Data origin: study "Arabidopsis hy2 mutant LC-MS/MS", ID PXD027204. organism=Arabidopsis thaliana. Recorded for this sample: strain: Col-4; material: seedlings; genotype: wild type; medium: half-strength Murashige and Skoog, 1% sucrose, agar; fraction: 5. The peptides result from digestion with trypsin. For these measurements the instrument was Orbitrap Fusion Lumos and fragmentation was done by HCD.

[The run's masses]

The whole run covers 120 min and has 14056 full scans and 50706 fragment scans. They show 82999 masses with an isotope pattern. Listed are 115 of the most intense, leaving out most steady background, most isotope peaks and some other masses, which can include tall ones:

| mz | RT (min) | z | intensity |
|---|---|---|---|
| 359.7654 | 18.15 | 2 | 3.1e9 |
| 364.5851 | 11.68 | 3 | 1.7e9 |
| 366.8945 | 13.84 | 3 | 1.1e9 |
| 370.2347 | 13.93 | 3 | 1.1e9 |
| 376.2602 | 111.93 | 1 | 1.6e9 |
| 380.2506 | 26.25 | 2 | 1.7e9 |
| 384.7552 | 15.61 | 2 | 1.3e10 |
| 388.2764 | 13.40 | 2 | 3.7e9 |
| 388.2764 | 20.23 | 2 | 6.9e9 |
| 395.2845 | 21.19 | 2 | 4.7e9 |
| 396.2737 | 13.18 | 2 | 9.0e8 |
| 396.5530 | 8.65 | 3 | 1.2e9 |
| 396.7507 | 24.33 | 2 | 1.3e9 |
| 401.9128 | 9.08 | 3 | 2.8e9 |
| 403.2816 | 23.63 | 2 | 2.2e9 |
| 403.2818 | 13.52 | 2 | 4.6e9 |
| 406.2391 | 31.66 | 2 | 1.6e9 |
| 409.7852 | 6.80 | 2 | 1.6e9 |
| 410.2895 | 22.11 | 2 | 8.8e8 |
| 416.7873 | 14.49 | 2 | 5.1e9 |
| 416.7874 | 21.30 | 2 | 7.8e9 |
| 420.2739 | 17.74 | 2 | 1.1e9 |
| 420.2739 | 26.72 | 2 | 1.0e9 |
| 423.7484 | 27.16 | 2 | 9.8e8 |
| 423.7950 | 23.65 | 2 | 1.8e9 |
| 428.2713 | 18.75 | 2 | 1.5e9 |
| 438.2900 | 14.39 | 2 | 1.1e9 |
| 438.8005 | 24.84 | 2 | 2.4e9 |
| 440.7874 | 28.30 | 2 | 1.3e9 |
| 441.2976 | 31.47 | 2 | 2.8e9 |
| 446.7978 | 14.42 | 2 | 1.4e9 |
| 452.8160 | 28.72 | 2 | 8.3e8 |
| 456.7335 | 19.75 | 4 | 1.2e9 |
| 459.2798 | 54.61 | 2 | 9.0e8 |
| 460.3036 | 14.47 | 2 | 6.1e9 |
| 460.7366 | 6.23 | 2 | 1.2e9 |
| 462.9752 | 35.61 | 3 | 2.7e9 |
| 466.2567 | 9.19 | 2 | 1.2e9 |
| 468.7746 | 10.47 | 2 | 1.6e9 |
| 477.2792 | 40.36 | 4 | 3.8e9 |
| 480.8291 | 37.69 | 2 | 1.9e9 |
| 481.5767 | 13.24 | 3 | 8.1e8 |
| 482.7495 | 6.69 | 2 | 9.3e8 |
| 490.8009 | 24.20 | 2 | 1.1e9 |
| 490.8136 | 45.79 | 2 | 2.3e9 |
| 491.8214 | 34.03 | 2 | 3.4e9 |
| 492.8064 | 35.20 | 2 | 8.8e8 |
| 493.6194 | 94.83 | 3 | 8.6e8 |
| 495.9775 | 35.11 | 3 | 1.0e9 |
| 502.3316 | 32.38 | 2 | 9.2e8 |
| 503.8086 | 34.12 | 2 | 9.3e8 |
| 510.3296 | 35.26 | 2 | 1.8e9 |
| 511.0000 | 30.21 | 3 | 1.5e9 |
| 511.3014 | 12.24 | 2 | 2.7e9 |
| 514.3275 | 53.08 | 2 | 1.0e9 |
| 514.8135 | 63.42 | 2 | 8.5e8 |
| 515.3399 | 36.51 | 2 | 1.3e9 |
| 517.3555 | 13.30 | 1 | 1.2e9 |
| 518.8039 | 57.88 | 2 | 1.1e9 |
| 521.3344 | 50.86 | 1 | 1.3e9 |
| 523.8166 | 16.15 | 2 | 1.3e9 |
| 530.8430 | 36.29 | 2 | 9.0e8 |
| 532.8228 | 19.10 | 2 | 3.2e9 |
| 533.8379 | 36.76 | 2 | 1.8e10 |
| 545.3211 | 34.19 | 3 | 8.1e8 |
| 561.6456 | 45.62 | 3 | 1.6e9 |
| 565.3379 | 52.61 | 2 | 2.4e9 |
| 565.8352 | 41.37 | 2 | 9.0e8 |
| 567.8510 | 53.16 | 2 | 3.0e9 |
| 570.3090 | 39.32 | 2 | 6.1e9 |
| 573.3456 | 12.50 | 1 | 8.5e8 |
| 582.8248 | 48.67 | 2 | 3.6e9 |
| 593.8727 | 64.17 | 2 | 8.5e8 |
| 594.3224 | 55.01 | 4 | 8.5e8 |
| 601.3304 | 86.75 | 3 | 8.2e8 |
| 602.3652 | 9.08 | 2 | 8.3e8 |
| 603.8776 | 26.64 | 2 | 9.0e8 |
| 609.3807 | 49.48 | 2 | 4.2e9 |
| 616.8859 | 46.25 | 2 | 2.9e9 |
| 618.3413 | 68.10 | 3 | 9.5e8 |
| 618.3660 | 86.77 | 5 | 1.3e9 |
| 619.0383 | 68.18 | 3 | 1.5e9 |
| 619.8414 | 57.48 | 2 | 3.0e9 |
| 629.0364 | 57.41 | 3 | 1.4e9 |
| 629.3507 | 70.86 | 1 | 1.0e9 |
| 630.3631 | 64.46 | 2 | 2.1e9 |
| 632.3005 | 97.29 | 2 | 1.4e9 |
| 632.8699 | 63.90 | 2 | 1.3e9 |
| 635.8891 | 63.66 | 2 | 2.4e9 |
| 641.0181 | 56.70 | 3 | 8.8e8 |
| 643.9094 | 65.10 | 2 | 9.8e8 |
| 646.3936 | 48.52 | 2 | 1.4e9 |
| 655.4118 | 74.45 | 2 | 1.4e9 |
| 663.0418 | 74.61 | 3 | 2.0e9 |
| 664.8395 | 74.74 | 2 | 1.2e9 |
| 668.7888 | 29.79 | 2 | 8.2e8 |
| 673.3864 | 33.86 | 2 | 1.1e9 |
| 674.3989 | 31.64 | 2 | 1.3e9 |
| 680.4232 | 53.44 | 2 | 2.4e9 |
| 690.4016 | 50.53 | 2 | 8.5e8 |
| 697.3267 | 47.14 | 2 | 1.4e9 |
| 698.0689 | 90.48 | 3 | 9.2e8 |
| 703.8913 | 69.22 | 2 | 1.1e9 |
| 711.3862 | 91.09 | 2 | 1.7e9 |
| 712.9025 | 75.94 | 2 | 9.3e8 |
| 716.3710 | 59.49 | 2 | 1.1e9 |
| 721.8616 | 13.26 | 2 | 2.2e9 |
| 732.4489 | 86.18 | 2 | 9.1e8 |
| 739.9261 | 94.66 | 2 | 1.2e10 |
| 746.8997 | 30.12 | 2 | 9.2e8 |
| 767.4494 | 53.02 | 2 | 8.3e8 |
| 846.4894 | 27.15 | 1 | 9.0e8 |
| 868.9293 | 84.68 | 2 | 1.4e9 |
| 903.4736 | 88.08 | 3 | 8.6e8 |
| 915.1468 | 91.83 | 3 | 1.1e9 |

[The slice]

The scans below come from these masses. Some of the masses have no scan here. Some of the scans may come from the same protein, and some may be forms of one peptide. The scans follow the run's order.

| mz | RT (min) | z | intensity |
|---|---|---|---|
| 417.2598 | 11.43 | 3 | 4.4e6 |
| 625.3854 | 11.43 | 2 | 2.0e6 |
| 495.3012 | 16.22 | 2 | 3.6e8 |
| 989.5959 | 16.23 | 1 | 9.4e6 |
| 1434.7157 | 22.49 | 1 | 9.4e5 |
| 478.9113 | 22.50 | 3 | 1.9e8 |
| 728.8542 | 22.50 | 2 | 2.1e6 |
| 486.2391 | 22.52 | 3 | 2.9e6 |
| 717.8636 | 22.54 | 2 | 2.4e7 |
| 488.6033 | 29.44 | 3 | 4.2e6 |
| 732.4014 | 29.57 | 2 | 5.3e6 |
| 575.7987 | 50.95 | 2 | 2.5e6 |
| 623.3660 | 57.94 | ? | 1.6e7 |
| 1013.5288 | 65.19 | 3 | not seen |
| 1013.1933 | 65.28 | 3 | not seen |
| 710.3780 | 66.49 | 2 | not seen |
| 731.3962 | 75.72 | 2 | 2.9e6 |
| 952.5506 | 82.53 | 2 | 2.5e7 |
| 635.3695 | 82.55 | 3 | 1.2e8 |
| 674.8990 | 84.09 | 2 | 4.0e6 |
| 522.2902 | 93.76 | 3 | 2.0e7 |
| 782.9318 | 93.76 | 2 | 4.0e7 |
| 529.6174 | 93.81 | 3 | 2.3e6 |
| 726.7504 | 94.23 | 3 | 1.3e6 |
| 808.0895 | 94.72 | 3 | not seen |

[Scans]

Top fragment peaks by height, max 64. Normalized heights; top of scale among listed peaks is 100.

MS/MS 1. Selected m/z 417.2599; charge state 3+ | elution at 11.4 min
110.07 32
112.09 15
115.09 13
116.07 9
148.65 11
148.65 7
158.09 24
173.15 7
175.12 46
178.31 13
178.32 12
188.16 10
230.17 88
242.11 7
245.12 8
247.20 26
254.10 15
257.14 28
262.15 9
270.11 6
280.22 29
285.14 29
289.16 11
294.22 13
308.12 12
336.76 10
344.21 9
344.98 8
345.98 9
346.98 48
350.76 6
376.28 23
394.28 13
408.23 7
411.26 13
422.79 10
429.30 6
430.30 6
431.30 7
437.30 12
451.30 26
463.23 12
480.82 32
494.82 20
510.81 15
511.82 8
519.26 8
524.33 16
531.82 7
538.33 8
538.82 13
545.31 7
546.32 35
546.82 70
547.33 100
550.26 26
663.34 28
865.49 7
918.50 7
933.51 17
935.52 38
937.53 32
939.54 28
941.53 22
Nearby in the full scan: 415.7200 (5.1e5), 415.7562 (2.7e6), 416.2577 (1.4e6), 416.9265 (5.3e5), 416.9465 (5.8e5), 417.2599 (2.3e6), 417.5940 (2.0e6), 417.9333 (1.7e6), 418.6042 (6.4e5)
Marked peaks: 175.12 is y1 +R | 262.15 is y2 +S | 463.23 is y5 +GGS | 550.26 is y6 +S | 663.34 is y7 +I | 294.22 is b1^2 +[+229.1629]-K[+229.1629] | 350.76 is b2^2 +I | 394.28 is b3^2 +S | 422.79 is b4^2 +G | 451.30 is b5^2 +G | 494.82 is b6^2 +S | 538.33 is b7^2 +S | 158.09 is y1-NH3 | 245.12 is y2-NH3 | 411.26 is precursor-H2O^3 | 112.09 is immonium R-NH3 | 230.17 is whole tag
Candidate peptides:
1) [+229.1629]-K[+229.1629]ISGGSSR (prob. 0.90)
2) [+229.1629]-K[+229.1629]LSGGSSR (prob. 0.05)
These differ only by I and L, which have the same mass.
From: Regulator of chromosome condensation (RCC1) family protein (C24_LOCUS21845, A0A5S9Y3Q2)

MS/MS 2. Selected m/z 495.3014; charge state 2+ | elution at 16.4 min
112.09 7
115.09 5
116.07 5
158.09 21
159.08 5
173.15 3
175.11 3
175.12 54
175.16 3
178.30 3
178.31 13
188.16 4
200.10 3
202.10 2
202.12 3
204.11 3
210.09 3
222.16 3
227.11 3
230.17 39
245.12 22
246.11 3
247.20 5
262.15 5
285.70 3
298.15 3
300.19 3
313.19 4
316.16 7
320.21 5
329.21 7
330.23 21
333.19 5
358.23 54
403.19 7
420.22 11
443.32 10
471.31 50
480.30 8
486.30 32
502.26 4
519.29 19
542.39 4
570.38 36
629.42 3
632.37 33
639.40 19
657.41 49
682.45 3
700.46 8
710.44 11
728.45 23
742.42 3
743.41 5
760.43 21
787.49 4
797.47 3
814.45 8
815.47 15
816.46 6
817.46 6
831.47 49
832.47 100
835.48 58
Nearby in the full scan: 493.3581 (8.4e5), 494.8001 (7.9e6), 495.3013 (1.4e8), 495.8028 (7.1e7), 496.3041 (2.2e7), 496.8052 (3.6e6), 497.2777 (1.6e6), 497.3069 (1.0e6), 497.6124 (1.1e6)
Marked peaks: 175.12 is y1 +R | 262.15 is y2 +S | 333.19 is y3 +A | 420.22 is y4 +S | 519.29 is y5 +V | 632.37 is y6 +I | 358.23 is b1 +[+229.1629]-Q | 471.31 is b2 +I | 570.38 is b3 +V | 657.41 is b4 +S | 728.45 is b5 +A | 158.09 is y1-NH3 | 245.12 is y2-NH3 | 316.16 is y3-NH3 | 403.19 is y4-NH3 | 202.10 is y4-NH3^2 | 502.26 is y5-NH3 | 639.40 is b4-H2O | 710.44 is b5-H2O | 797.47 is b6-H2O | 330.23 is a1 | 443.32 is a2 | 542.39 is a3 | 629.42 is a4 | 700.46 is a5 | 486.30 is precursor-H2O^2 | 159.08 is internal-SA | 246.11 is internal-SAS | 300.19 is internal-IVS | 112.09 is immonium R-NH3 | 230.17 is whole tag
Candidate peptides:
1) [+229.1629]-QIVSASR (prob. 0.99)
From: Small ribosomal subunit protein RACK1z (RACK1A, O24456) (or a close relative)

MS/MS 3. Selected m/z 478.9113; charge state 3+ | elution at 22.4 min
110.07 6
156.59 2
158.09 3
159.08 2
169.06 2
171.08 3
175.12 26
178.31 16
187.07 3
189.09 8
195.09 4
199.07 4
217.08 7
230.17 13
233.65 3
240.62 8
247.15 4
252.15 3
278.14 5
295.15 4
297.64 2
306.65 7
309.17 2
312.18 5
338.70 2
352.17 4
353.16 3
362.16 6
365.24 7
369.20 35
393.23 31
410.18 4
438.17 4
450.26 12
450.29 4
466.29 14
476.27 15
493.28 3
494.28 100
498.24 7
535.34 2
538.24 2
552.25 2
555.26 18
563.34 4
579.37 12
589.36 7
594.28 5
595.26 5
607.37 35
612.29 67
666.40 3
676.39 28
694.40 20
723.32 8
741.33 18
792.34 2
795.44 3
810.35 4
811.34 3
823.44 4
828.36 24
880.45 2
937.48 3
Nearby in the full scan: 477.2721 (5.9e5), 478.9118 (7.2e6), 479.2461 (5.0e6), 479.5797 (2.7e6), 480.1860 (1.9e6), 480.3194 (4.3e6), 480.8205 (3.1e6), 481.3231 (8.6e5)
Marked peaks: 175.12 is y1 +R | 312.18 is y2 +H | 156.59 is y2^2 | 369.20 is y3 +G | 498.24 is y4 +E | 555.26 is y5 +G | 278.14 is y5^2 | 612.29 is y6 +G | 306.65 is y6^2 | 741.33 is y7 +E | 828.36 is y8 +S | 393.23 is b1 +[+229.1629]-Y | 494.28 is b2 +T | 607.37 is b3 +I | 694.40 is b4 +S | 823.44 is b5 +E | 880.45 is b6 +G | 937.48 is b7 +G | 158.09 is y1-NH3 | 295.15 is y2-NH3 | 352.17 is y3-NH3 | 240.62 is y4-H2O^2 | 538.24 is y5-NH3 | 594.28 is y6-H2O | 595.26 is y6-NH3 | 297.64 is y6-H2O^2 | 723.32 is y7-H2O | 362.16 is y7-H2O^2 | 810.35 is y8-H2O | 811.34 is y8-NH3 | 476.27 is b2-H2O | 589.36 is b3-H2O | 676.39 is b4-H2O | 365.24 is a1 | 466.29 is a2 | 579.37 is a3 | 666.40 is a4 | 795.44 is a5 | 159.08 is internal-EG-CO | 169.06 is internal-EG-H2O | 187.07 is internal-EG | 189.09 is internal-SE-CO | 195.09 is internal-GH | 199.07 is internal-SE-H2O | 217.08 is internal-SE | 110.07 is immonium H | 230.17 is whole tag
Candidate peptides:
1) [+229.1629]-YTISEGGEGHR (prob. 0.99)
From: Small ribosomal subunit protein RACK1z (RACK1A, O24456)

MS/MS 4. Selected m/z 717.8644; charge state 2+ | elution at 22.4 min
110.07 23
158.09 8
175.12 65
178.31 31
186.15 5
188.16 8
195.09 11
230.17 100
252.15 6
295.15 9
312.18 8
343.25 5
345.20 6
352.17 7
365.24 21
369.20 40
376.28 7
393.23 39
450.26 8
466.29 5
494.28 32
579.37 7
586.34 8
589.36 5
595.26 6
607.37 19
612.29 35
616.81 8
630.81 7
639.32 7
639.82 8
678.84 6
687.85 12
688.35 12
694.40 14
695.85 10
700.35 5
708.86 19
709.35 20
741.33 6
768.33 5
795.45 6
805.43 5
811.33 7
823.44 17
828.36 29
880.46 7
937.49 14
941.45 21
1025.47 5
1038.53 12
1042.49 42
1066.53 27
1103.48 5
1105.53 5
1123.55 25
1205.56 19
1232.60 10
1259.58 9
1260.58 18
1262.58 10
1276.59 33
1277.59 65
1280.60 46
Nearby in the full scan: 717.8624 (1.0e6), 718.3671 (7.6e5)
Same neutral mass as scan 3, in a different charge state and at about the same time. Recurring here: scan 3's b6, b7, y1, y2, y3, y6, y7 and y8.
Marked peaks: 175.12 is y1 +R | 312.18 is y2 +H | 369.20 is y3 +G | 612.29 is y6 +GGE | 741.33 is y7 +E | 828.36 is y8 +S | 941.45 is y9 +I | 1042.49 is y10 +T | 393.23 is b1 +[+229.1629]-Y | 494.28 is b2 +T | 607.37 is b3 +I | 694.40 is b4 +S | 823.44 is b5 +E | 880.46 is b6 +G | 937.49 is b7 +G | 1066.53 is b8 +E | 1123.55 is b9 +G | 630.81 is b10^2 +H | 158.09 is y1-NH3 | 295.15 is y2-NH3 | 352.17 is y3-NH3 | 595.26 is y6-NH3 | 811.33 is y8-NH3 | 1025.47 is y10-NH3 | 589.36 is b3-H2O | 805.43 is b5-H2O | 365.24 is a1 | 466.29 is a2 | 579.37 is a3 | 795.45 is a5 | 1038.53 is a8 | 708.86 is precursor-H2O^2 | 709.35 is precursor-NH3^2 | 195.09 is internal-GH | 110.07 is immonium H | 230.17 is whole tag
Candidate peptides:
1) [+229.1629]-YTISEGGEGHR (prob. 0.99)
From: Small ribosomal subunit protein RACK1z (RACK1A, O24456)

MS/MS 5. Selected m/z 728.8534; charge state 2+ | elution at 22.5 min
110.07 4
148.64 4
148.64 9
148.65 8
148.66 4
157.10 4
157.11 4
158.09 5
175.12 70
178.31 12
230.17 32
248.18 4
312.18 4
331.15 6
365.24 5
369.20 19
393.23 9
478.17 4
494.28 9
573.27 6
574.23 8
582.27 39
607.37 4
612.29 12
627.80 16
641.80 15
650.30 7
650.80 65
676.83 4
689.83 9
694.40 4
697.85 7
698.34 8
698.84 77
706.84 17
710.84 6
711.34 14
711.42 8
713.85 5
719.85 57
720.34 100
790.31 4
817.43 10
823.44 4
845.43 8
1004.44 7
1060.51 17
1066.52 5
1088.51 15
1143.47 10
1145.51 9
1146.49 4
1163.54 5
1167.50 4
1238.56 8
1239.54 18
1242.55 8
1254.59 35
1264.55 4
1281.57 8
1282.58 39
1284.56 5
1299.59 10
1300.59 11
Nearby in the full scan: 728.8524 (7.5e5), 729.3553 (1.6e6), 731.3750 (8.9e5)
Compared with scan 4, the neutral mass is about 21.98 Da heavier. Shared peaks include scan 4's b1, b2, b3, b4, y1, y2, y3 and y6. Moved by the same mass, divided by the ion's charge: that scan's b5 to 845.43, b8 to 1088.51, b10^2 to 641.80.
Marked peaks: 175.12 is y1 +R | 312.18 is y2 +H | 369.20 is y3 +G | 612.29 is y6 +GGE | 393.23 is b1 +[+229.1629]-Y | 494.28 is b2 +T | 607.37 is b3 +I | 694.40 is b4 +S | 845.43 is b5 +E[+21.9819] | 1088.51 is b8 +GGE | 1282.58 is b10 +GH | 641.80 is b10^2 | 157.11 is y1-H2O | 158.09 is y1-NH3 | 365.24 is a1 | 817.43 is a5 | 1060.51 is a8 | 1254.59 is a10 | 719.85 is precursor-H2O^2 | 720.34 is precursor-NH3^2 | 110.07 is immonium H | 230.17 is whole tag
Candidate peptides:
1) [+229.1629]-YTISEGGEGHR and a sodium ion in place of a proton (+21.982 Da), position not fixed by the fragments (prob. 0.90)
From: Small ribosomal subunit protein RACK1z (RACK1A, O24456)

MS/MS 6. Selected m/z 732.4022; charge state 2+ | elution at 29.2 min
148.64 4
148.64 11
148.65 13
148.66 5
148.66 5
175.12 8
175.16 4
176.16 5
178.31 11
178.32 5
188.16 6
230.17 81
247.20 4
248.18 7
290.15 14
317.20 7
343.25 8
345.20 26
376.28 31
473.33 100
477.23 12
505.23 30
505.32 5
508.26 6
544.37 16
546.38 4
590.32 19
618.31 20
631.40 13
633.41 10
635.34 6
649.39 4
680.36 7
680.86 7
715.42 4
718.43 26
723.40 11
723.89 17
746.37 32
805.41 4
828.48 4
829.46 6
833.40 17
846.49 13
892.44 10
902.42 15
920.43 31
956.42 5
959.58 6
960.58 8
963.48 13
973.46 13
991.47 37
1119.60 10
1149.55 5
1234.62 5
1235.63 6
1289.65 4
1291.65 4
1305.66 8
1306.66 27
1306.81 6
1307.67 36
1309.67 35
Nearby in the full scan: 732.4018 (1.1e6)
Marked peaks: 376.28 is y1 +K[+229.1629] | 473.33 is y2 +P | 544.37 is y3 +A | 631.40 is y4 +S | 718.43 is y5 +S | 846.49 is y6 +Q | 959.58 is y7 +L | 1119.60 is y8 +C[+57.0215] | 345.20 is b1 +[+229.1629]-D | 505.23 is b2 +C[+57.0215] | 618.31 is b3 +L | 746.37 is b4 +Q | 833.40 is b5 +S | 920.43 is b6 +S | 991.47 is b7 +A | 828.48 is y6-H2O | 829.46 is y6-NH3 | 902.42 is b6-H2O | 973.46 is b7-H2O | 317.20 is a1 | 477.23 is a2 | 590.32 is a3 | 805.41 is a5 | 892.44 is a6 | 963.48 is a7 | 723.40 is precursor-H2O^2 | 723.89 is precursor-NH3^2 | 230.17 is whole tag
Candidate peptides:
1) [+229.1629]-DC[+57.0215]LQSSAPK[+229.1629] (prob. 0.99)
From: Regulator of chromosome condensation (RCC1) family protein (C24_LOCUS21845, A0A5S9Y3Q2)

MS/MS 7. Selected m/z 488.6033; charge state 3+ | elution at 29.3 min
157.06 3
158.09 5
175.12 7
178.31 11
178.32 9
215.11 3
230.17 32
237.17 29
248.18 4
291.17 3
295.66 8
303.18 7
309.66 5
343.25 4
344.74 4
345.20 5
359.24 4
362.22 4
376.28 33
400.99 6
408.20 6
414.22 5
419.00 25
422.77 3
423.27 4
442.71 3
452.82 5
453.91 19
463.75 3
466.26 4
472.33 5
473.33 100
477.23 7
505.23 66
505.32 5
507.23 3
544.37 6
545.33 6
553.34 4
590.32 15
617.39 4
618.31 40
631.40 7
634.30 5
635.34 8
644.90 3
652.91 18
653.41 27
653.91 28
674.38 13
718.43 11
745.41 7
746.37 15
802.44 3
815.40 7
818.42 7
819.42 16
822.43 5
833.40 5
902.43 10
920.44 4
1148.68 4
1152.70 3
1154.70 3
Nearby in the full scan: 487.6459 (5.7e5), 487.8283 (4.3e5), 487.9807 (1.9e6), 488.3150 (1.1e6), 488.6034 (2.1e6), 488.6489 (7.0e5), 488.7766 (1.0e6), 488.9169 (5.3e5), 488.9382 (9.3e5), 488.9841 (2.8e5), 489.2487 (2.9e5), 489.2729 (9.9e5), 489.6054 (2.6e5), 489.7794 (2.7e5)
Same neutral mass as scan 6, in a different charge state and at about the same time. The peaks in common include scan 6's b4, b5, b6, y1, y2, y3, y4 and y5.
Marked peaks: 376.28 is y1 +K[+229.1629] | 473.33 is y2 +P | 237.17 is y2^2 | 544.37 is y3 +A | 631.40 is y4 +S | 718.43 is y5 +S | 345.20 is b1 +[+229.1629]-D | 505.23 is b2 +C[+57.0215] | 618.31 is b3 +L | 746.37 is b4 +Q | 833.40 is b5 +S | 920.44 is b6 +S | 815.40 is b5-H2O | 902.43 is b6-H2O | 477.23 is a2 | 590.32 is a3 | 230.17 is whole tag
Candidate peptides:
1) [+229.1629]-DC[+57.0215]LQSSAPK[+229.1629] (prob. 0.99)
From: Regulator of chromosome condensation (RCC1) family protein (C24_LOCUS21845, A0A5S9Y3Q2)
Probable second peptide in the scan: [+229.1629]-LAMEAGR, charge 2, m/z 488.78; its peaks: 175.12 is y1 | 303.18 is y3 | 545.33 is b3 | 634.30 is y6 | 674.38 is b4 | 745.41 is b5 | 802.44 is b6

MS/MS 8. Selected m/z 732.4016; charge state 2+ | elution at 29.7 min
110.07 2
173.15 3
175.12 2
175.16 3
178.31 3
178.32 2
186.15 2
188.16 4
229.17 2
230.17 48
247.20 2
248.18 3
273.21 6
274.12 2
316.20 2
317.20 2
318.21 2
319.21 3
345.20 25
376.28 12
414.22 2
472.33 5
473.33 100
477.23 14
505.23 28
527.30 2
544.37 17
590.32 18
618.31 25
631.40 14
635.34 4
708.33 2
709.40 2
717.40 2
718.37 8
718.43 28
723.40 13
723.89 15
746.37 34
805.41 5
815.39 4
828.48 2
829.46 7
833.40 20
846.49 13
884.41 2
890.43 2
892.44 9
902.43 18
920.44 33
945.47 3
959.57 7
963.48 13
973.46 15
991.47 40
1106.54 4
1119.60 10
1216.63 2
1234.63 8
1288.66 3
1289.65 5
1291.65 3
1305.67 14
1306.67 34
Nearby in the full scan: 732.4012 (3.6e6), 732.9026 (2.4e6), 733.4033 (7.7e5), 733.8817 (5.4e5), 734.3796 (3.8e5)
Same neutral mass as scan 7, in a different charge state and at about the same time. Shared peaks include that scan's b4, b5, b6, y1, y2, y3, y4 and y5.
Marked peaks: 376.28 is y1 +K[+229.1629] | 473.33 is y2 +P | 544.37 is y3 +A | 631.40 is y4 +S | 316.20 is y4^2 | 718.43 is y5 +S | 846.49 is y6 +Q | 959.57 is y7 +L | 1119.60 is y8 +C[+57.0215] | 345.20 is b1 +[+229.1629]-D | 505.23 is b2 +C[+57.0215] | 618.31 is b3 +L | 746.37 is b4 +Q | 833.40 is b5 +S | 920.44 is b6 +S | 991.47 is b7 +A | 828.48 is y6-H2O | 829.46 is y6-NH3 | 815.39 is b5-H2O | 902.43 is b6-H2O | 973.46 is b7-H2O | 317.20 is a1 | 477.23 is a2 | 590.32 is a3 | 718.37 is a4 | 805.41 is a5 | 892.44 is a6 | 963.48 is a7 | 723.40 is precursor-H2O^2 | 723.89 is precursor-NH3^2 | 274.12 is internal-C[+57.0215]L | 230.17 is whole tag
Candidate peptides:
1) [+229.1629]-DC[+57.0215]LQSSAPK[+229.1629] (prob. 0.99)
From: Regulator of chromosome condensation (RCC1) family protein (C24_LOCUS21845, A0A5S9Y3Q2)

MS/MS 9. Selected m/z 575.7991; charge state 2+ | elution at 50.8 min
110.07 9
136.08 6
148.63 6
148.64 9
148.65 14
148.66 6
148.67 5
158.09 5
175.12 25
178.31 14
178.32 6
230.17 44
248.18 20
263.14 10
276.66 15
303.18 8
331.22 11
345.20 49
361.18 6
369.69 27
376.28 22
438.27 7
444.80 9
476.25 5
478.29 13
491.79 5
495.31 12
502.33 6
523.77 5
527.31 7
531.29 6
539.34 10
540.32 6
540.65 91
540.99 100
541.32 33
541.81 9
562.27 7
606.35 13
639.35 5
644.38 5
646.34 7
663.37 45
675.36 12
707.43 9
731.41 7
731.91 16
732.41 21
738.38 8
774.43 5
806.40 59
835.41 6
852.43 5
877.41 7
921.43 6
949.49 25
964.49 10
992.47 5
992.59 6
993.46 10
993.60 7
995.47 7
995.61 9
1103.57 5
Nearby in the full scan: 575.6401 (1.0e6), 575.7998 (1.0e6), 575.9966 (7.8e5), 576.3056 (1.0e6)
Marked peaks: 175.12 is y1 +R | 806.40 is y6 | 345.20 is b1 +[+229.1629]-D | 877.41 is b5 | 158.09 is y1-NH3 | 230.17 is whole tag
Candidate peptides:
1) [+229.1629]-DWVSC[+57.0215]VR (prob. 0.95)
From: Small ribosomal subunit protein RACK1z (RACK1A, O24456)

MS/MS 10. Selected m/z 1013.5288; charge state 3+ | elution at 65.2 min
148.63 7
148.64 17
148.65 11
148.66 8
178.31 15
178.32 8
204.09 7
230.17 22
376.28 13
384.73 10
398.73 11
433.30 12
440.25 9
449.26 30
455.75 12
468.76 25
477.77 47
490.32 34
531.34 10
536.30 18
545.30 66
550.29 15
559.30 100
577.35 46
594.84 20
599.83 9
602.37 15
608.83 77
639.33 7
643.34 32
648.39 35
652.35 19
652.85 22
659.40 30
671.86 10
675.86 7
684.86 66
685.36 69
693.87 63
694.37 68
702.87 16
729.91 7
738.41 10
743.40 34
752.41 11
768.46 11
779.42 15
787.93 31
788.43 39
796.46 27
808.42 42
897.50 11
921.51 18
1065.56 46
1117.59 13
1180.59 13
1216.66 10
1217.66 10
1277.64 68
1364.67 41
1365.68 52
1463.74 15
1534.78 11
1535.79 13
Marked peaks: 376.28 is y1 +K[+229.1629] | 433.30 is y2 +G | 490.32 is y3 +G | 577.35 is y4 +S | 648.39 is y5 +A | 808.42 is y6 +C[+57.0215] | 921.51 is y7 +L | 1065.56 is y9 +GS | 1180.59 is y10 +D | 1277.64 is y11 +P | 639.33 is y11^2 | 1364.67 is y12 +S | 1463.74 is y13 +V | 1534.78 is y14 +A | 531.34 is b3 +[+229.1629]-STL | 602.37 is b4 +A | 659.40 is b5 +G | 796.46 is b6 +H | 398.73 is b6^2 | 897.50 is b7 +T | 449.26 is b7^2 | 477.77 is b8^2 +G | 1117.59 is b9 +Y | 559.30 is b9^2 | 1216.66 is b10 +V | 608.83 is b10^2 | 652.35 is b11^2 +S | 702.87 is b12^2 +T | 752.41 is b13^2 +V | 787.93 is b14^2 +A | 440.25 is b7-H2O^2 | 468.76 is b8-H2O^2 | 550.29 is b9-H2O^2 | 599.83 is b10-H2O^2 | 643.34 is b11-H2O^2 | 693.87 is b12-H2O^2 | 743.40 is b13-H2O^2 | 768.46 is a6 | 230.17 is whole tag | 652.85 is b11^2 M+1 | 694.37 is b12-H2O^2 M+1 | 788.43 is b14^2 M+1 | 1217.66 is b10 M+1 | 1365.68 is y12 M+1 | 1535.79 is y14 M+1
Candidate peptides:
1) [+229.1629]-STLAGHTGYVSTVAVSPDGSLC[+57.0215]ASGGK[+229.1629] picked at isotope +1 (prob. 0.99)
From: Small ribosomal subunit protein RACK1z (RACK1A, O24456)

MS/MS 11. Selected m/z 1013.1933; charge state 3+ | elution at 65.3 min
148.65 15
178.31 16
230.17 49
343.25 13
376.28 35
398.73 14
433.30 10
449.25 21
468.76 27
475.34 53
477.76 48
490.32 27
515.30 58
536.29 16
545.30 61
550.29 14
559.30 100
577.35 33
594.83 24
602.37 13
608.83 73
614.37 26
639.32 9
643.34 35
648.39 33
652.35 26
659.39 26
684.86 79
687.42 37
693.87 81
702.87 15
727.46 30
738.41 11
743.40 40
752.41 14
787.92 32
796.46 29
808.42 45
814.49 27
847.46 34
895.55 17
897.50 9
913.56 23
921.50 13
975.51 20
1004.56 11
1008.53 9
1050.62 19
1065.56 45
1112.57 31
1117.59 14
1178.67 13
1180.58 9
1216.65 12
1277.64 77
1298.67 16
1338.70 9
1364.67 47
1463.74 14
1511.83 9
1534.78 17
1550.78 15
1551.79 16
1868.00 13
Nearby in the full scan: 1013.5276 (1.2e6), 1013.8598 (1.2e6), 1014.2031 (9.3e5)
Marked peaks: 376.28 is y1 +K[+229.1629] | 433.30 is y2 +G | 490.32 is y3 +G | 577.35 is y4 +S | 648.39 is y5 +A | 808.42 is y6 +C[+57.0215] | 921.50 is y7 +L | 1008.53 is y8 +S | 1065.56 is y9 +G | 1180.58 is y10 +D | 1277.64 is y11 +P | 639.32 is y11^2 | 1364.67 is y12 +S | 1463.74 is y13 +V | 1534.78 is y14 +A | 602.37 is b4 | 659.39 is b5 +G | 796.46 is b6 +H | 398.73 is b6^2 | 897.50 is b7 +T | 449.25 is b7^2 | 477.76 is b8^2 +G | 1117.59 is b9 +Y | 559.30 is b9^2 | 1216.65 is b10 +V | 608.83 is b10^2 | 652.35 is b11^2 +S | 702.87 is b12^2 +T | 752.41 is b13^2 +V | 787.92 is b14^2 +A | 468.76 is b8-H2O^2 | 550.29 is b9-H2O^2 | 643.34 is b11-H2O^2 | 693.87 is b12-H2O^2 | 743.40 is b13-H2O^2 | 230.17 is whole tag
Candidate peptides:
1) [+229.1629]-STLAGHTGYVSTVAVSPDGSLC[+57.0215]ASGGK[+229.1629] (prob. 0.99)
From: Small ribosomal subunit protein RACK1z (RACK1A, O24456)
Probable second peptide in the scan: [+229.1629]-LGDVISVHQC[+57.0215]PDVK[+229.1629], charge 2, m/z 1013.07; its peaks: 475.34 is y2 | 515.30 is b3 | 614.37 is b4 | 687.42 is y4 | 727.46 is b5 | 814.49 is b6 | 847.46 is y5 | 913.56 is b7 | 975.51 is y6 | 1050.62 is b8 | 1112.57 is y7 | 1178.67 is b9 | 1298.67 is y9 | 1338.70 is b10 | 1550.78 is b12

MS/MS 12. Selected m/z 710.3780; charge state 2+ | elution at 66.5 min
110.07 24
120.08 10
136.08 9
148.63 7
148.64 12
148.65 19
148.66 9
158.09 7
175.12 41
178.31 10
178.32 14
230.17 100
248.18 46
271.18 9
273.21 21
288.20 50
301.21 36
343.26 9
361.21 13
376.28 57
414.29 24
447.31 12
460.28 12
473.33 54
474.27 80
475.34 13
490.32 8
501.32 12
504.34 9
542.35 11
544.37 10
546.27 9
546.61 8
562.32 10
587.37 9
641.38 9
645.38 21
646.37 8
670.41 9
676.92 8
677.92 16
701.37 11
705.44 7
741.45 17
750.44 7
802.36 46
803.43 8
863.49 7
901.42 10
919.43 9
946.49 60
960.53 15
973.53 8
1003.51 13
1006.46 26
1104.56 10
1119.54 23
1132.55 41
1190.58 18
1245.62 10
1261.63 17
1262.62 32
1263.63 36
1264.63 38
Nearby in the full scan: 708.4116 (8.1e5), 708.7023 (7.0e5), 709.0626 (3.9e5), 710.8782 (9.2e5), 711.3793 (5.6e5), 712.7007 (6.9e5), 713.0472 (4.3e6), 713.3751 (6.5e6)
Marked peaks: 175.12 is y1 +R | 288.20 is y2 +L | 474.27 is y4 +GE | 919.43 is y8 | 1006.46 is y9 +S | 1119.54 is y10 +L | 301.21 is b1 +[+229.1629]-A | 414.29 is b2 +L | 501.32 is b3 +S | 645.38 is b5 +GS | 946.49 is b7 +WD | 1003.51 is b8 +G | 1132.55 is b9 +E | 158.09 is y1-NH3 | 271.18 is y2-NH3 | 901.42 is y8-H2O | 273.21 is a1 | 473.33 is a3 | 1104.56 is a9 | 701.37 is precursor-H2O^2 | 230.17 is whole tag
Candidate peptides:
1) [+229.1629]-ALSGSWDGELR (prob. 0.99)
From: Small ribosomal subunit protein RACK1z (RACK1A, O24456) (or a close relative)

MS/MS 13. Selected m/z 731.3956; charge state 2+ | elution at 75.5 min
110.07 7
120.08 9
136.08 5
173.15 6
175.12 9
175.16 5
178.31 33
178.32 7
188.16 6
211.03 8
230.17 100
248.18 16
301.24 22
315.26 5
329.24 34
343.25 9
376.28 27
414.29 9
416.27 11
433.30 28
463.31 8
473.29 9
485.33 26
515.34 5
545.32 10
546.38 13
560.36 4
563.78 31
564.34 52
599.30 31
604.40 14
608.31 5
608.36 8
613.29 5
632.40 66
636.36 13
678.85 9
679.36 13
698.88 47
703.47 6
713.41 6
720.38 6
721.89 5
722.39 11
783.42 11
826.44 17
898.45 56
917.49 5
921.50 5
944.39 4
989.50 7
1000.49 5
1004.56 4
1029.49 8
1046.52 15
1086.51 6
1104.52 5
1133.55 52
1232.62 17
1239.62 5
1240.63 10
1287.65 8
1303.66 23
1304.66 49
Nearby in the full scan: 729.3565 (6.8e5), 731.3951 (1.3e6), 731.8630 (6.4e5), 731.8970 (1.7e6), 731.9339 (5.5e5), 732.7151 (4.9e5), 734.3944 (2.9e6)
Marked peaks: 376.28 is y1 +K[+229.1629] | 433.30 is y2 +G | 564.34 is y3 +M | 679.36 is y4 +D | 826.44 is y5 +F | 989.50 is y6 +Y | 1046.52 is y7 +G | 1133.55 is y8 +S | 329.24 is b1 +[+229.1629]-V | 416.27 is b2 +S | 473.29 is b3 +G | 636.36 is b4 +Y | 783.42 is b5 +F | 898.45 is b6 +D | 1029.49 is b7 +M | 1086.51 is b8 +G | 301.24 is a1 | 608.36 is a4 | 722.39 is precursor-H2O^2 | 120.08 is immonium F | 136.08 is immonium Y | 230.17 is whole tag
Candidate peptides:
1) [+229.1629]-VSGYFDMGK[+229.1629] (prob. 0.99)
From: Regulator of chromosome condensation (RCC1) family protein (C24_LOCUS21845, A0A5S9Y3Q2)

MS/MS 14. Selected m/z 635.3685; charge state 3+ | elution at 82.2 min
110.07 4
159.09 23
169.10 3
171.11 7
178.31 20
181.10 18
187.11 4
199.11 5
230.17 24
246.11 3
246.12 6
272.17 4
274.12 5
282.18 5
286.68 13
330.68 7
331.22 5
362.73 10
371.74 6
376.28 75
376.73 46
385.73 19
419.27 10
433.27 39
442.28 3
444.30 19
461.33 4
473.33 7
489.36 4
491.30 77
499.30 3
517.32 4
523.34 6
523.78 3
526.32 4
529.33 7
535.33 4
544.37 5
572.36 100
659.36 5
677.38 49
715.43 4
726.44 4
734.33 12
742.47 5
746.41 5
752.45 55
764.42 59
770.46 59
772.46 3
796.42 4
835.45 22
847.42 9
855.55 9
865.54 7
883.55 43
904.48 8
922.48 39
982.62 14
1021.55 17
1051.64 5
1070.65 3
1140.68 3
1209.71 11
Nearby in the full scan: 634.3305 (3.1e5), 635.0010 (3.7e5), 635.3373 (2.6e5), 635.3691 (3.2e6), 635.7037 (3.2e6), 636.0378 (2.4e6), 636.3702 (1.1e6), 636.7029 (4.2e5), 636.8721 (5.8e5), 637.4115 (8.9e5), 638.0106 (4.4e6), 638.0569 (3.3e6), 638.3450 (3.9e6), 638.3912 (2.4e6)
Marked peaks: 376.28 is y1 +K[+229.1629] | 491.30 is y2 +D | 677.38 is y3 +W | 764.42 is y4 +S | 835.45 is y5 +A | 922.48 is y6 +S | 1021.55 is y7 +V | 331.22 is b1 +[+229.1629]-T | 444.30 is b2 +L | 572.36 is b3 +Q | 770.46 is b5 +PT | 883.55 is b6 +I | 982.62 is b7 +V | 1140.68 is b9 +SA | 330.68 is y3-NH3^2 | 746.41 is y4-H2O | 904.48 is y6-H2O | 752.45 is b5-H2O | 865.54 is b6-H2O | 1051.64 is b8-H2O | 1209.71 is b10-H2O | 544.37 is a3 | 742.47 is a5 | 855.55 is a6 | 169.10 is internal-VS-H2O | 171.11 is internal-PT-CO | 181.10 is internal-PT-H2O | 187.11 is internal-VS | 199.11 is internal-PT | 246.11 is internal-SAS | 246.12 is internal-SW-CO | 274.12 is internal-SW | 159.09 is immonium W | 230.17 is whole tag
Candidate peptides:
1) [+229.1629]-TLQPTIVSASWDK[+229.1629] (prob. 0.99)
From: Small ribosomal subunit protein RACK1z (RACK1A, O24456)

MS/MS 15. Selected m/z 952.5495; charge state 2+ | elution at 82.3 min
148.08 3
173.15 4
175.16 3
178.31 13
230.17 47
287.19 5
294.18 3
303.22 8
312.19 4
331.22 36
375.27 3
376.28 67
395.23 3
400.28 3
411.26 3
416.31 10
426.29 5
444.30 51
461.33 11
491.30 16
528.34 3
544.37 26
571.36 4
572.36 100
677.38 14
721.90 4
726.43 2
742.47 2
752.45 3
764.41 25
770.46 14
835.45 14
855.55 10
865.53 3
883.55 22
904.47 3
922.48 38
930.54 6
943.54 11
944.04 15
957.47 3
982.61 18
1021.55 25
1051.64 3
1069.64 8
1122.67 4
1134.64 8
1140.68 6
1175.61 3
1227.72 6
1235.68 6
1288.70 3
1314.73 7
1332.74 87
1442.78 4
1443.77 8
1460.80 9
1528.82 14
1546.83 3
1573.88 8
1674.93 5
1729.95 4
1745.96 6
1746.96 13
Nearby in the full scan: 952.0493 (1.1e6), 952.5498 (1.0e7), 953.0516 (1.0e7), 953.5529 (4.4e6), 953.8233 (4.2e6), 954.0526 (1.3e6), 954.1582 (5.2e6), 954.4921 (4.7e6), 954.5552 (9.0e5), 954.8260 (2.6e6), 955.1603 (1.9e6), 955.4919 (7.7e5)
The same neutral mass as scan 14, in a different charge state and at about the same time. The peaks in common include that scan's b9, y1, y2, y3, y4, y5, y6 and y7.
Marked peaks: 376.28 is y1 +K[+229.1629] | 491.30 is y2 +D | 677.38 is y3 +W | 764.41 is y4 +S | 835.45 is y5 +A | 922.48 is y6 +S | 1021.55 is y7 +V | 1134.64 is y8 +I | 1235.68 is y9 +T | 1332.74 is y10 +P | 1460.80 is y11 +Q | 1573.88 is y12 +L | 331.22 is b1 +[+229.1629]-T | 444.30 is b2 +L | 572.36 is b3 +Q | 770.46 is b5 +PT | 883.55 is b6 +I | 982.61 is b7 +V | 1069.64 is b8 +S | 1140.68 is b9 +A | 1227.72 is b10 +S | 1528.82 is b12 +WD | 904.47 is y6-H2O | 1314.73 is y10-H2O | 1442.78 is y11-H2O | 1443.77 is y11-NH3 | 721.90 is y11-H2O^2 | 426.29 is b2-H2O | 752.45 is b5-H2O | 865.53 is b6-H2O | 1051.64 is b8-H2O | 1122.67 is b9-H2O | 303.22 is a1 | 416.31 is a2 | 544.37 is a3 | 742.47 is a5 | 855.55 is a6 | 943.54 is precursor-H2O^2 | 944.04 is precursor-NH3^2 | 294.18 is internal-PTI-H2O | 312.19 is internal-PTI | 411.26 is internal-PTIV | 230.17 is whole tag
Candidate peptides:
1) [+229.1629]-TLQPTIVSASWDK[+229.1629] (prob. 0.99)
From: Small ribosomal subunit protein RACK1z (RACK1A, O24456)

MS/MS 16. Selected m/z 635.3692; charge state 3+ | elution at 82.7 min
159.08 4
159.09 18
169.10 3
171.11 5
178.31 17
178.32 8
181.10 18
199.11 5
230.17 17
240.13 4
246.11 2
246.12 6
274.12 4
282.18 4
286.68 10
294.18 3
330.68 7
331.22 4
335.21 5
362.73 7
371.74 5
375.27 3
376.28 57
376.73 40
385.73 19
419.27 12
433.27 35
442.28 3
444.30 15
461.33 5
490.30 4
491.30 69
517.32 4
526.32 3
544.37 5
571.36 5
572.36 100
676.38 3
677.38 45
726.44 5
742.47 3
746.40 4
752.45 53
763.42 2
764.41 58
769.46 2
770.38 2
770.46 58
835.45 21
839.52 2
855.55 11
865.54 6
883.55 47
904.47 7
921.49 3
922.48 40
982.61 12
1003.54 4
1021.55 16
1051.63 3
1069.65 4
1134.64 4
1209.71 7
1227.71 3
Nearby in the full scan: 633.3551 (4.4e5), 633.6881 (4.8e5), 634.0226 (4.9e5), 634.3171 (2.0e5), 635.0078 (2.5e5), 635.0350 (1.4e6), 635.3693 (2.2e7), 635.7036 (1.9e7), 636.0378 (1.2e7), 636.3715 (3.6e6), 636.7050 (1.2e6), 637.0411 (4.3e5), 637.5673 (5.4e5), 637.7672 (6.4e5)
The same neutral mass as scan 15, in a different charge state and at about the same time. The peaks in common include that scan's y1, y2, y3, y4, y5, y6, y7 and y8.
Marked peaks: 376.28 is y1 +K[+229.1629] | 491.30 is y2 +D | 677.38 is y3 +W | 764.41 is y4 +S | 835.45 is y5 +A | 922.48 is y6 +S | 1021.55 is y7 +V | 1134.64 is y8 +I | 331.22 is b1 +[+229.1629]-T | 444.30 is b2 +L | 572.36 is b3 +Q | 770.46 is b5 +PT | 883.55 is b6 +I | 982.61 is b7 +V | 1069.65 is b8 +S | 1227.71 is b10 +AS | 330.68 is y3-NH3^2 | 746.40 is y4-H2O | 904.47 is y6-H2O | 1003.54 is y7-H2O | 752.45 is b5-H2O | 865.54 is b6-H2O | 1051.63 is b8-H2O | 1209.71 is b10-H2O | 544.37 is a3 | 742.47 is a5 | 855.55 is a6 | 159.08 is internal-SA | 171.11 is internal-PT-CO | 181.10 is internal-PT-H2O | 199.11 is internal-PT | 246.11 is internal-SAS | 246.12 is internal-SW-CO | 274.12 is internal-SW | 159.09 is immonium W | 230.17 is whole tag
Candidate peptides:
1) [+229.1629]-TLQPTIVSASWDK[+229.1629] (prob. 0.99)
From: Small ribosomal subunit protein RACK1z (RACK1A, O24456)

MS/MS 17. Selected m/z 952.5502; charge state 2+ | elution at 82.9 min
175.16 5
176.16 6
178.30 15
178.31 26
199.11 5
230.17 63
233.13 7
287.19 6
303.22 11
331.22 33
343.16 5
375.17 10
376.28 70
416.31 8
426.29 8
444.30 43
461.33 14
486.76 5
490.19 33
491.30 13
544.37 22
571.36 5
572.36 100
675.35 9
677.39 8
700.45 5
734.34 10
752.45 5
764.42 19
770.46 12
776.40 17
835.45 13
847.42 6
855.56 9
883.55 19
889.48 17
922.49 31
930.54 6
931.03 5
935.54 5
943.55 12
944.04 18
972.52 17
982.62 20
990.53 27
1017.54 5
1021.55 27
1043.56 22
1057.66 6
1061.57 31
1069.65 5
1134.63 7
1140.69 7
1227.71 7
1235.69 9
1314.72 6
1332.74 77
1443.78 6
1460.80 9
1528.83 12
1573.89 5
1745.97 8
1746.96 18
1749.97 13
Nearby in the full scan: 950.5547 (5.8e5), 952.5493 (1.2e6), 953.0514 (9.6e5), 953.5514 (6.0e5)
Same neutral mass as scan 16, at another charge and at about the same time. Shared peaks include scan 16's y1, y2, y3, y4, y5, y6, y7 and y8.
Marked peaks: 376.28 is y1 +K[+229.1629] | 491.30 is y2 +D | 677.39 is y3 +W | 764.42 is y4 +S | 835.45 is y5 +A | 922.49 is y6 +S | 1021.55 is y7 +V | 1134.63 is y8 +I | 1235.69 is y9 +T | 1332.74 is y10 +P | 1460.80 is y11 +Q | 1573.89 is y12 +L | 331.22 is b1 +[+229.1629]-T | 444.30 is b2 +L | 572.36 is b3 +Q | 770.46 is b5 +PT | 883.55 is b6 +I | 982.62 is b7 +V | 1069.65 is b8 +S | 1140.69 is b9 +A | 1227.71 is b10 +S | 1528.83 is b12 +WD | 1314.72 is y10-H2O | 1443.78 is y11-NH3 | 426.29 is b2-H2O | 752.45 is b5-H2O | 303.22 is a1 | 416.31 is a2 | 544.37 is a3 | 855.56 is a6 | 943.55 is precursor-H2O^2 | 944.04 is precursor-NH3^2 | 199.11 is internal-PT | 230.17 is whole tag
Candidate peptides:
1) [+229.1629]-TLQPTIVSASWDK[+229.1629] (prob. 0.99)
From: Small ribosomal subunit protein RACK1z (RACK1A, O24456)

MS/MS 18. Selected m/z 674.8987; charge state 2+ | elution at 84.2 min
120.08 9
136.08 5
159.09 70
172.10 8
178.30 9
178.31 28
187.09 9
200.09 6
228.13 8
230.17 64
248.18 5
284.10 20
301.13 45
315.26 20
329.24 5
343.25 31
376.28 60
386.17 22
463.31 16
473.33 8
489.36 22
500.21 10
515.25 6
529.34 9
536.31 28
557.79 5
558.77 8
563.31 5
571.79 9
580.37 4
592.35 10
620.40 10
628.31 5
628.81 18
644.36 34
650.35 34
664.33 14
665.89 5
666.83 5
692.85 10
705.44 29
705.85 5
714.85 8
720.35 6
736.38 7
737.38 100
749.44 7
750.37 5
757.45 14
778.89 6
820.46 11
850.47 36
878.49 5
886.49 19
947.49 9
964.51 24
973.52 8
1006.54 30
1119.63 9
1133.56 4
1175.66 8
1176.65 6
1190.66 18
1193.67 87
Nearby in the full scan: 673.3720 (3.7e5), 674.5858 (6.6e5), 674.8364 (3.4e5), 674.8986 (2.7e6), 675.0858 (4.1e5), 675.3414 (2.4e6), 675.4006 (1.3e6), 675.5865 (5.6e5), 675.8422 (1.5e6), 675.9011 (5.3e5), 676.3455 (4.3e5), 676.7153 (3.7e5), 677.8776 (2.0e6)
Marked peaks: 376.28 is y1 +K[+229.1629] | 463.31 is y2 +S | 592.35 is y3 +E | 705.44 is y4 +L | 820.46 is y5 +D | 1006.54 is y6 +W | 343.25 is b1 +[+229.1629]-I | 529.34 is b2 +W | 644.36 is b3 +D | 757.45 is b4 +L | 886.49 is b5 +E | 973.52 is b6 +S | 315.26 is a1 | 665.89 is precursor-H2O^2 | 159.09 is immonium W | 230.17 is whole tag
Candidate peptides:
1) [+229.1629]-IWDLESK[+229.1629] (prob. 0.99)
From: Small ribosomal subunit protein RACK1z (RACK1A, O24456) (or a close relative)

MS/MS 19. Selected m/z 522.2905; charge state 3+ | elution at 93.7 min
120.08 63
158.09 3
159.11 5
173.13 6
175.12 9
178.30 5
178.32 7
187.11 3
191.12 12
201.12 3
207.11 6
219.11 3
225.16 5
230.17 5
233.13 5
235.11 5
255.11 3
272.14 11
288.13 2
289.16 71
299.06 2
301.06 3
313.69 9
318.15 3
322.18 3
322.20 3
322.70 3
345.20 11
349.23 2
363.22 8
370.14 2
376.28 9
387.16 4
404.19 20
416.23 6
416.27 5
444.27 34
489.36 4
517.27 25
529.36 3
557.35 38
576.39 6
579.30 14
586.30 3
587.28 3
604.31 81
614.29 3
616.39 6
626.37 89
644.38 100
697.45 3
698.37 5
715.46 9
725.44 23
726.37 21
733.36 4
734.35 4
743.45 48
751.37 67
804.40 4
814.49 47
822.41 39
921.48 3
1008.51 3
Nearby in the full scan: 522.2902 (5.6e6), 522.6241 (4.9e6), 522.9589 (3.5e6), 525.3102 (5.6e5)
Marked peaks: 175.12 is y1 +R | 289.16 is y2 +N | 404.19 is y3 +D | 517.27 is y4 +L | 604.31 is y5 +S | 751.37 is y6 +F | 822.41 is y7 +A | 921.48 is y8 +V | 1008.51 is y9 +S | 345.20 is b1 +[+229.1629]-D | 444.27 is b2 +V | 557.35 is b3 +L | 644.38 is b4 +S | 743.45 is b5 +V | 814.49 is b6 +A | 158.09 is y1-NH3 | 272.14 is y2-NH3 | 387.16 is y3-NH3 | 586.30 is y5-H2O | 587.28 is y5-NH3 | 733.36 is y6-H2O | 804.40 is y7-H2O | 626.37 is b4-H2O | 725.44 is b5-H2O | 416.27 is a2 | 529.36 is a3 | 616.39 is a4 | 715.46 is a5 | 159.11 is internal-SV-CO | 173.13 is internal-LS-CO | 187.11 is internal-SV | 191.12 is internal-AF-CO | 201.12 is internal-LS | 207.11 is internal-FS-CO | 219.11 is internal-AF | 235.11 is internal-FS | 120.08 is immonium F | 230.17 is whole tag
Candidate peptides:
1) [+229.1629]-DVLSVAFSLDNR (prob. 0.99)
From: Small ribosomal subunit protein RACK1z (RACK1A, O24456)

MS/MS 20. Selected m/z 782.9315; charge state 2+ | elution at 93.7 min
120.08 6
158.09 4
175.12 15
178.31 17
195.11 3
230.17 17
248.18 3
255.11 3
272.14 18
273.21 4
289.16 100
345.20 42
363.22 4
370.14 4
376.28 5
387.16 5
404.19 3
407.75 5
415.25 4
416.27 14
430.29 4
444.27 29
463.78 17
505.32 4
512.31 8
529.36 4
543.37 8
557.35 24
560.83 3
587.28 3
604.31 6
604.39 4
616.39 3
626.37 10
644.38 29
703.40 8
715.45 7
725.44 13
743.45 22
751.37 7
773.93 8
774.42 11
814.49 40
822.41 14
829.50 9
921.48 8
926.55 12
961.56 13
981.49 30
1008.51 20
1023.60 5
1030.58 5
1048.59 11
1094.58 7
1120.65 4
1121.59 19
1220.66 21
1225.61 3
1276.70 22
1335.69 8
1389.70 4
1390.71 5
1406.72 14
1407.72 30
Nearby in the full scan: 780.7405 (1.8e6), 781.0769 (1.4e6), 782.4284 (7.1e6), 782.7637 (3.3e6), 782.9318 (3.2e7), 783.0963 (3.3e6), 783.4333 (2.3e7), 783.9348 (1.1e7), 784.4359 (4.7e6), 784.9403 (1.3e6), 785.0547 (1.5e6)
Same neutral mass as scan 19, in a different charge state and at about the same time. The peaks in common include that scan's y1, y2, y3, y5, y6, y7, y8 and y9.
Marked peaks: 175.12 is y1 +R | 289.16 is y2 +N | 404.19 is y3 +D | 604.31 is y5 +SL | 751.37 is y6 +F | 822.41 is y7 +A | 921.48 is y8 +V | 1008.51 is y9 +S | 1121.59 is y10 +L | 1220.66 is y11 +V | 345.20 is b1 +[+229.1629]-D | 444.27 is b2 +V | 557.35 is b3 +L | 644.38 is b4 +S | 743.45 is b5 +V | 814.49 is b6 +A | 961.56 is b7 +F | 1048.59 is b8 +S | 1276.70 is b10 +LD | 158.09 is y1-NH3 | 272.14 is y2-NH3 | 387.16 is y3-NH3 | 587.28 is y5-NH3 | 626.37 is b4-H2O | 725.44 is b5-H2O | 1030.58 is b8-H2O | 416.27 is a2 | 529.36 is a3 | 616.39 is a4 | 715.45 is a5 | 773.93 is precursor-H2O^2 | 774.42 is precursor-NH3^2 | 120.08 is immonium F | 230.17 is whole tag
Candidate peptides:
1) [+229.1629]-DVLSVAFSLDNR (prob. 0.99)
From: Small ribosomal subunit protein RACK1z (RACK1A, O24456)

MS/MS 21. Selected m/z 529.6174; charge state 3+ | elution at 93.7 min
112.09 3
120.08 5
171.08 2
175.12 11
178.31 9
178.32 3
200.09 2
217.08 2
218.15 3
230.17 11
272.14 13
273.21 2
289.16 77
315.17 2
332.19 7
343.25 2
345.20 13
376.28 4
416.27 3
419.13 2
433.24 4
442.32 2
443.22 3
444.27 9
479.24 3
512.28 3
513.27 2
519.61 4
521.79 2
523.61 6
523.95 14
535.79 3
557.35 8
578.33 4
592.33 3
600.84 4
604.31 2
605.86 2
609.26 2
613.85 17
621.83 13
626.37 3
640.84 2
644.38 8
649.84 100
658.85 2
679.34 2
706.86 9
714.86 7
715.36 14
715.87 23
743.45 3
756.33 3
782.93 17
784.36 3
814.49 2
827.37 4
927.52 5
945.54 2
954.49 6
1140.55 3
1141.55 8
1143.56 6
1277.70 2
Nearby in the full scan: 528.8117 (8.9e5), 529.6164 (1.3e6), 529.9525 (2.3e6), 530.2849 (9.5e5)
Against scan 19, this peptide measures about 21.98 Da heavier. The peaks in common include scan 19's b1, b2, b3, b4, b5, b6, y1 and y2.
Marked peaks: 175.12 is y1 +R | 289.16 is y2 +N | 621.83 is y11^2 | 345.20 is b1 +[+229.1629]-D | 444.27 is b2 +V | 557.35 is b3 +L | 644.38 is b4 +S | 743.45 is b5 +V | 814.49 is b6 +A | 272.14 is y2-NH3 | 609.26 is y5-NH3 | 756.33 is y6-NH3 | 827.37 is y7-NH3 | 626.37 is b4-H2O | 416.27 is a2 | 523.61 is precursor-H2O^3 | 523.95 is precursor-NH3^3 | 112.09 is immonium R-NH3 | 120.08 is immonium F | 230.17 is whole tag
Candidate peptides:
1) [+229.1629]-DVLSVAFSLDNR, carrying a sodium ion in place of a proton (+21.982 Da) at an undetermined site (prob. 0.90)
From: Small ribosomal subunit protein RACK1z (RACK1A, O24456)

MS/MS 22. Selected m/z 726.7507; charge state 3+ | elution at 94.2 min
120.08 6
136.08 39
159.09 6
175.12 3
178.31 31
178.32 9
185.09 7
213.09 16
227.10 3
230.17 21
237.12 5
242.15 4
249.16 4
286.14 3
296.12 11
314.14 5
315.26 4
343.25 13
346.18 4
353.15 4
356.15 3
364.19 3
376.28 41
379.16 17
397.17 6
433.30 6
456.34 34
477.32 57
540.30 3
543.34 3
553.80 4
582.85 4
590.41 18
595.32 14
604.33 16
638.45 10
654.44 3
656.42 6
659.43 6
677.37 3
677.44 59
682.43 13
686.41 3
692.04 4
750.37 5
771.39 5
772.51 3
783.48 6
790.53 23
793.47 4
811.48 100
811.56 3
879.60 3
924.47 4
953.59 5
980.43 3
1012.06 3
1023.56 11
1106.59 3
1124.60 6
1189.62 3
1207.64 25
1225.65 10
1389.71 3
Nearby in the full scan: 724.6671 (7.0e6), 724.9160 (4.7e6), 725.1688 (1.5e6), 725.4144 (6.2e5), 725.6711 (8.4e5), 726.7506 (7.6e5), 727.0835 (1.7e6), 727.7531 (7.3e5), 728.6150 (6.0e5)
Marked peaks: 376.28 is y1 +K[+229.1629] | 477.32 is y2 +T | 590.41 is y3 +L | 677.44 is y4 +S | 790.53 is y5 +L | 953.59 is y6 +Y | 343.25 is b1 +[+229.1629]-L | 456.34 is b2 +L | 682.43 is b4 +PE | 811.48 is b5 +E | 1023.56 is b7 +PD | 1124.60 is b8 +T | 1225.65 is b9 +T | 659.43 is y4-H2O | 772.51 is y5-H2O | 793.47 is b5-H2O | 1106.59 is b8-H2O | 1207.64 is b9-H2O | 315.26 is a1 | 654.44 is a4 | 783.48 is a5 | 185.09 is internal-PD-CO | 213.09 is internal-PD | 227.10 is internal-PE | 296.12 is internal-PDT-H2O | 314.14 is internal-PDT | 346.18 is internal-YLS-H2O | 356.15 is internal-PEE | 364.19 is internal-YLS | 136.08 is immonium Y | 230.17 is whole tag
Candidate peptides:
1) [+229.1629]-LLPEEPDTTYLSLTK[+229.1629] (prob. 0.99)
From: Scar-like domain-containing protein WAVE 5 (WAVE5, Q5XPK0)

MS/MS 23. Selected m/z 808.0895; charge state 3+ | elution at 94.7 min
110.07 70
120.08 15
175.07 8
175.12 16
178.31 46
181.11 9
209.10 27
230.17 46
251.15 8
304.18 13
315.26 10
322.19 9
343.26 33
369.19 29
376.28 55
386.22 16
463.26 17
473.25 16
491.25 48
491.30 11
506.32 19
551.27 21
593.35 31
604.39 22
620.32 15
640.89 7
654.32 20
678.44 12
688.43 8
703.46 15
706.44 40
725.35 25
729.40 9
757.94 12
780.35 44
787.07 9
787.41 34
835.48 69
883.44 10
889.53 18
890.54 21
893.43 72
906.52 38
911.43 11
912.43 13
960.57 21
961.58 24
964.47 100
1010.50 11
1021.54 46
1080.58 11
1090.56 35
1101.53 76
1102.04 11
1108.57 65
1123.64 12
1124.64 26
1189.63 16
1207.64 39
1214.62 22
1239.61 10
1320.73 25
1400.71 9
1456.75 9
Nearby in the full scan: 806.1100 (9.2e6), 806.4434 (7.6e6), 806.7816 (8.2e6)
Marked peaks: 175.12 is y1 +R | 386.22 is y3 +PN | 473.25 is y4 +S | 620.32 is y5 +F | 780.35 is y6 +C[+57.0215] | 893.43 is y7 +L | 964.47 is y8 +A | 1101.53 is y9 +H | 551.27 is y9^2 | 1214.62 is y10 +I | 1400.71 is y12 +SV | 343.26 is b1 +[+229.1629]-L | 506.32 is b2 +Y | 593.35 is b3 +S | 706.44 is b4 +L | 835.48 is b5 +E | 906.52 is b6 +A | 1021.54 is b7 +N[+0.9840] | 1108.57 is b8 +S | 1207.64 is b9 +V | 1320.73 is b10 +I | 729.40 is b11^2 +H | 369.19 is y3-NH3 | 688.43 is b4-H2O | 1090.56 is b8-H2O | 1189.63 is b9-H2O | 315.26 is a1 | 678.44 is a4 | 1080.58 is a8 | 181.11 is internal-HA-CO | 209.10 is internal-HA | 251.15 is internal-IH | 322.19 is internal-IHA | 110.07 is immonium H | 120.08 is immonium F | 230.17 is whole tag
Candidate peptides:
1) [+229.1629]-LYSLEAN[+0.9840]SVIHALC[+57.0215]FSPNR picked at isotope +1 (prob. 0.90)
From: Small ribosomal subunit protein RACK1z (RACK1A, O24456)

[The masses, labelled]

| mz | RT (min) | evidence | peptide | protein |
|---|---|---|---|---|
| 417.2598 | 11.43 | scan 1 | [+229.1629]-K[+229.1629]ISGGSSR | Regulator of chromosome condensation (RCC1) family protein (A0A5S9Y3Q2) |
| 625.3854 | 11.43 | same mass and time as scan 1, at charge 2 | [+229.1629]-K[+229.1629]ISGGSSR | Regulator of chromosome condensation (RCC1) family protein (A0A5S9Y3Q2) |
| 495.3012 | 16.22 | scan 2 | [+229.1629]-QIVSASR | RACK1A (or a close relative) |
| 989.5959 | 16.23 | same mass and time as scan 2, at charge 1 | [+229.1629]-QIVSASR | RACK1A (or a close relative) |
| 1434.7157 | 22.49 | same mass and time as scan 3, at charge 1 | [+229.1629]-YTISEGGEGHR | RACK1A |
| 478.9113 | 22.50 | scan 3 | [+229.1629]-YTISEGGEGHR | RACK1A |
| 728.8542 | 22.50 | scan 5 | [+229.1629]-YTISEGGEGHR and a sodium ion in place of a proton (+21.982 Da), position not fixed by the fragments | RACK1A |
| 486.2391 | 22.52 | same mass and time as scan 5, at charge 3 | [+229.1629]-YTISEGGEGHR with a sodium ion in place of a proton (+21.982 Da); the site is not settled | RACK1A |
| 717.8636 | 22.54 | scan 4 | [+229.1629]-YTISEGGEGHR | RACK1A |
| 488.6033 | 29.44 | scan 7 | [+229.1629]-DC[+57.0215]LQSSAPK[+229.1629] | Regulator of chromosome condensation (RCC1) family protein (A0A5S9Y3Q2) |
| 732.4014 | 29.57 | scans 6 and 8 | [+229.1629]-DC[+57.0215]LQSSAPK[+229.1629] | Regulator of chromosome condensation (RCC1) family protein (A0A5S9Y3Q2) |
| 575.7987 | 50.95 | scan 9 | [+229.1629]-DWVSC[+57.0215]VR | RACK1A |
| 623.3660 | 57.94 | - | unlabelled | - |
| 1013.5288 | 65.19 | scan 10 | [+229.1629]-STLAGHTGYVSTVAVSPDGSLC[+57.0215]ASGGK[+229.1629] picked at isotope +1 | RACK1A |
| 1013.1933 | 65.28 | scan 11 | [+229.1629]-STLAGHTGYVSTVAVSPDGSLC[+57.0215]ASGGK[+229.1629] | RACK1A |
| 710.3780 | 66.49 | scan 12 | [+229.1629]-ALSGSWDGELR | RACK1A (or a close relative) |
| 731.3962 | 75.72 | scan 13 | [+229.1629]-VSGYFDMGK[+229.1629] | Regulator of chromosome condensation (RCC1) family protein (A0A5S9Y3Q2) |
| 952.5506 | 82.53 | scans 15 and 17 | [+229.1629]-TLQPTIVSASWDK[+229.1629] | RACK1A |
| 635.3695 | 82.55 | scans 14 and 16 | [+229.1629]-TLQPTIVSASWDK[+229.1629] | RACK1A |
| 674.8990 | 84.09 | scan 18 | [+229.1629]-IWDLESK[+229.1629] | RACK1A (or a close relative) |
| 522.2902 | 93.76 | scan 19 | [+229.1629]-DVLSVAFSLDNR | RACK1A |
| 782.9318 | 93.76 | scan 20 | [+229.1629]-DVLSVAFSLDNR | RACK1A |
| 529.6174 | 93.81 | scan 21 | [+229.1629]-DVLSVAFSLDNR with a sodium ion in place of a proton (+21.982 Da); the site is not settled | RACK1A |
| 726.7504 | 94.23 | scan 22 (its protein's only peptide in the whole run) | [+229.1629]-LLPEEPDTTYLSLTK[+229.1629] | WAVE5 (rests on one peptide) |
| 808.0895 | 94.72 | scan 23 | [+229.1629]-LYSLEAN[+0.9840]SVIHALC[+57.0215]FSPNR picked at isotope +1 | RACK1A |

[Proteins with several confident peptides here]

- Scans 1, 6, 7, 8 and 13: 3 peptides of Regulator of chromosome condensation (RCC1) family protein (C24_LOCUS21845, A0A5S9Y3Q2). These scans cover residues 374-381, 493-501 and 544-552 of its 553 residues.
- Scans 2, 3, 4, 5, 9, 10, 11, 12, 14, 15, 16, 17, 18, 19, 20, 21 and 23: 9 peptides of Small ribosomal subunit protein RACK1z (RACK1A, O24456). These scans cover residues 78-88, 107-125, 140-157, 162-174, 188-214, 229-247 and 260-266 of its 327 residues. 3 of the peptides could also come from a close relative.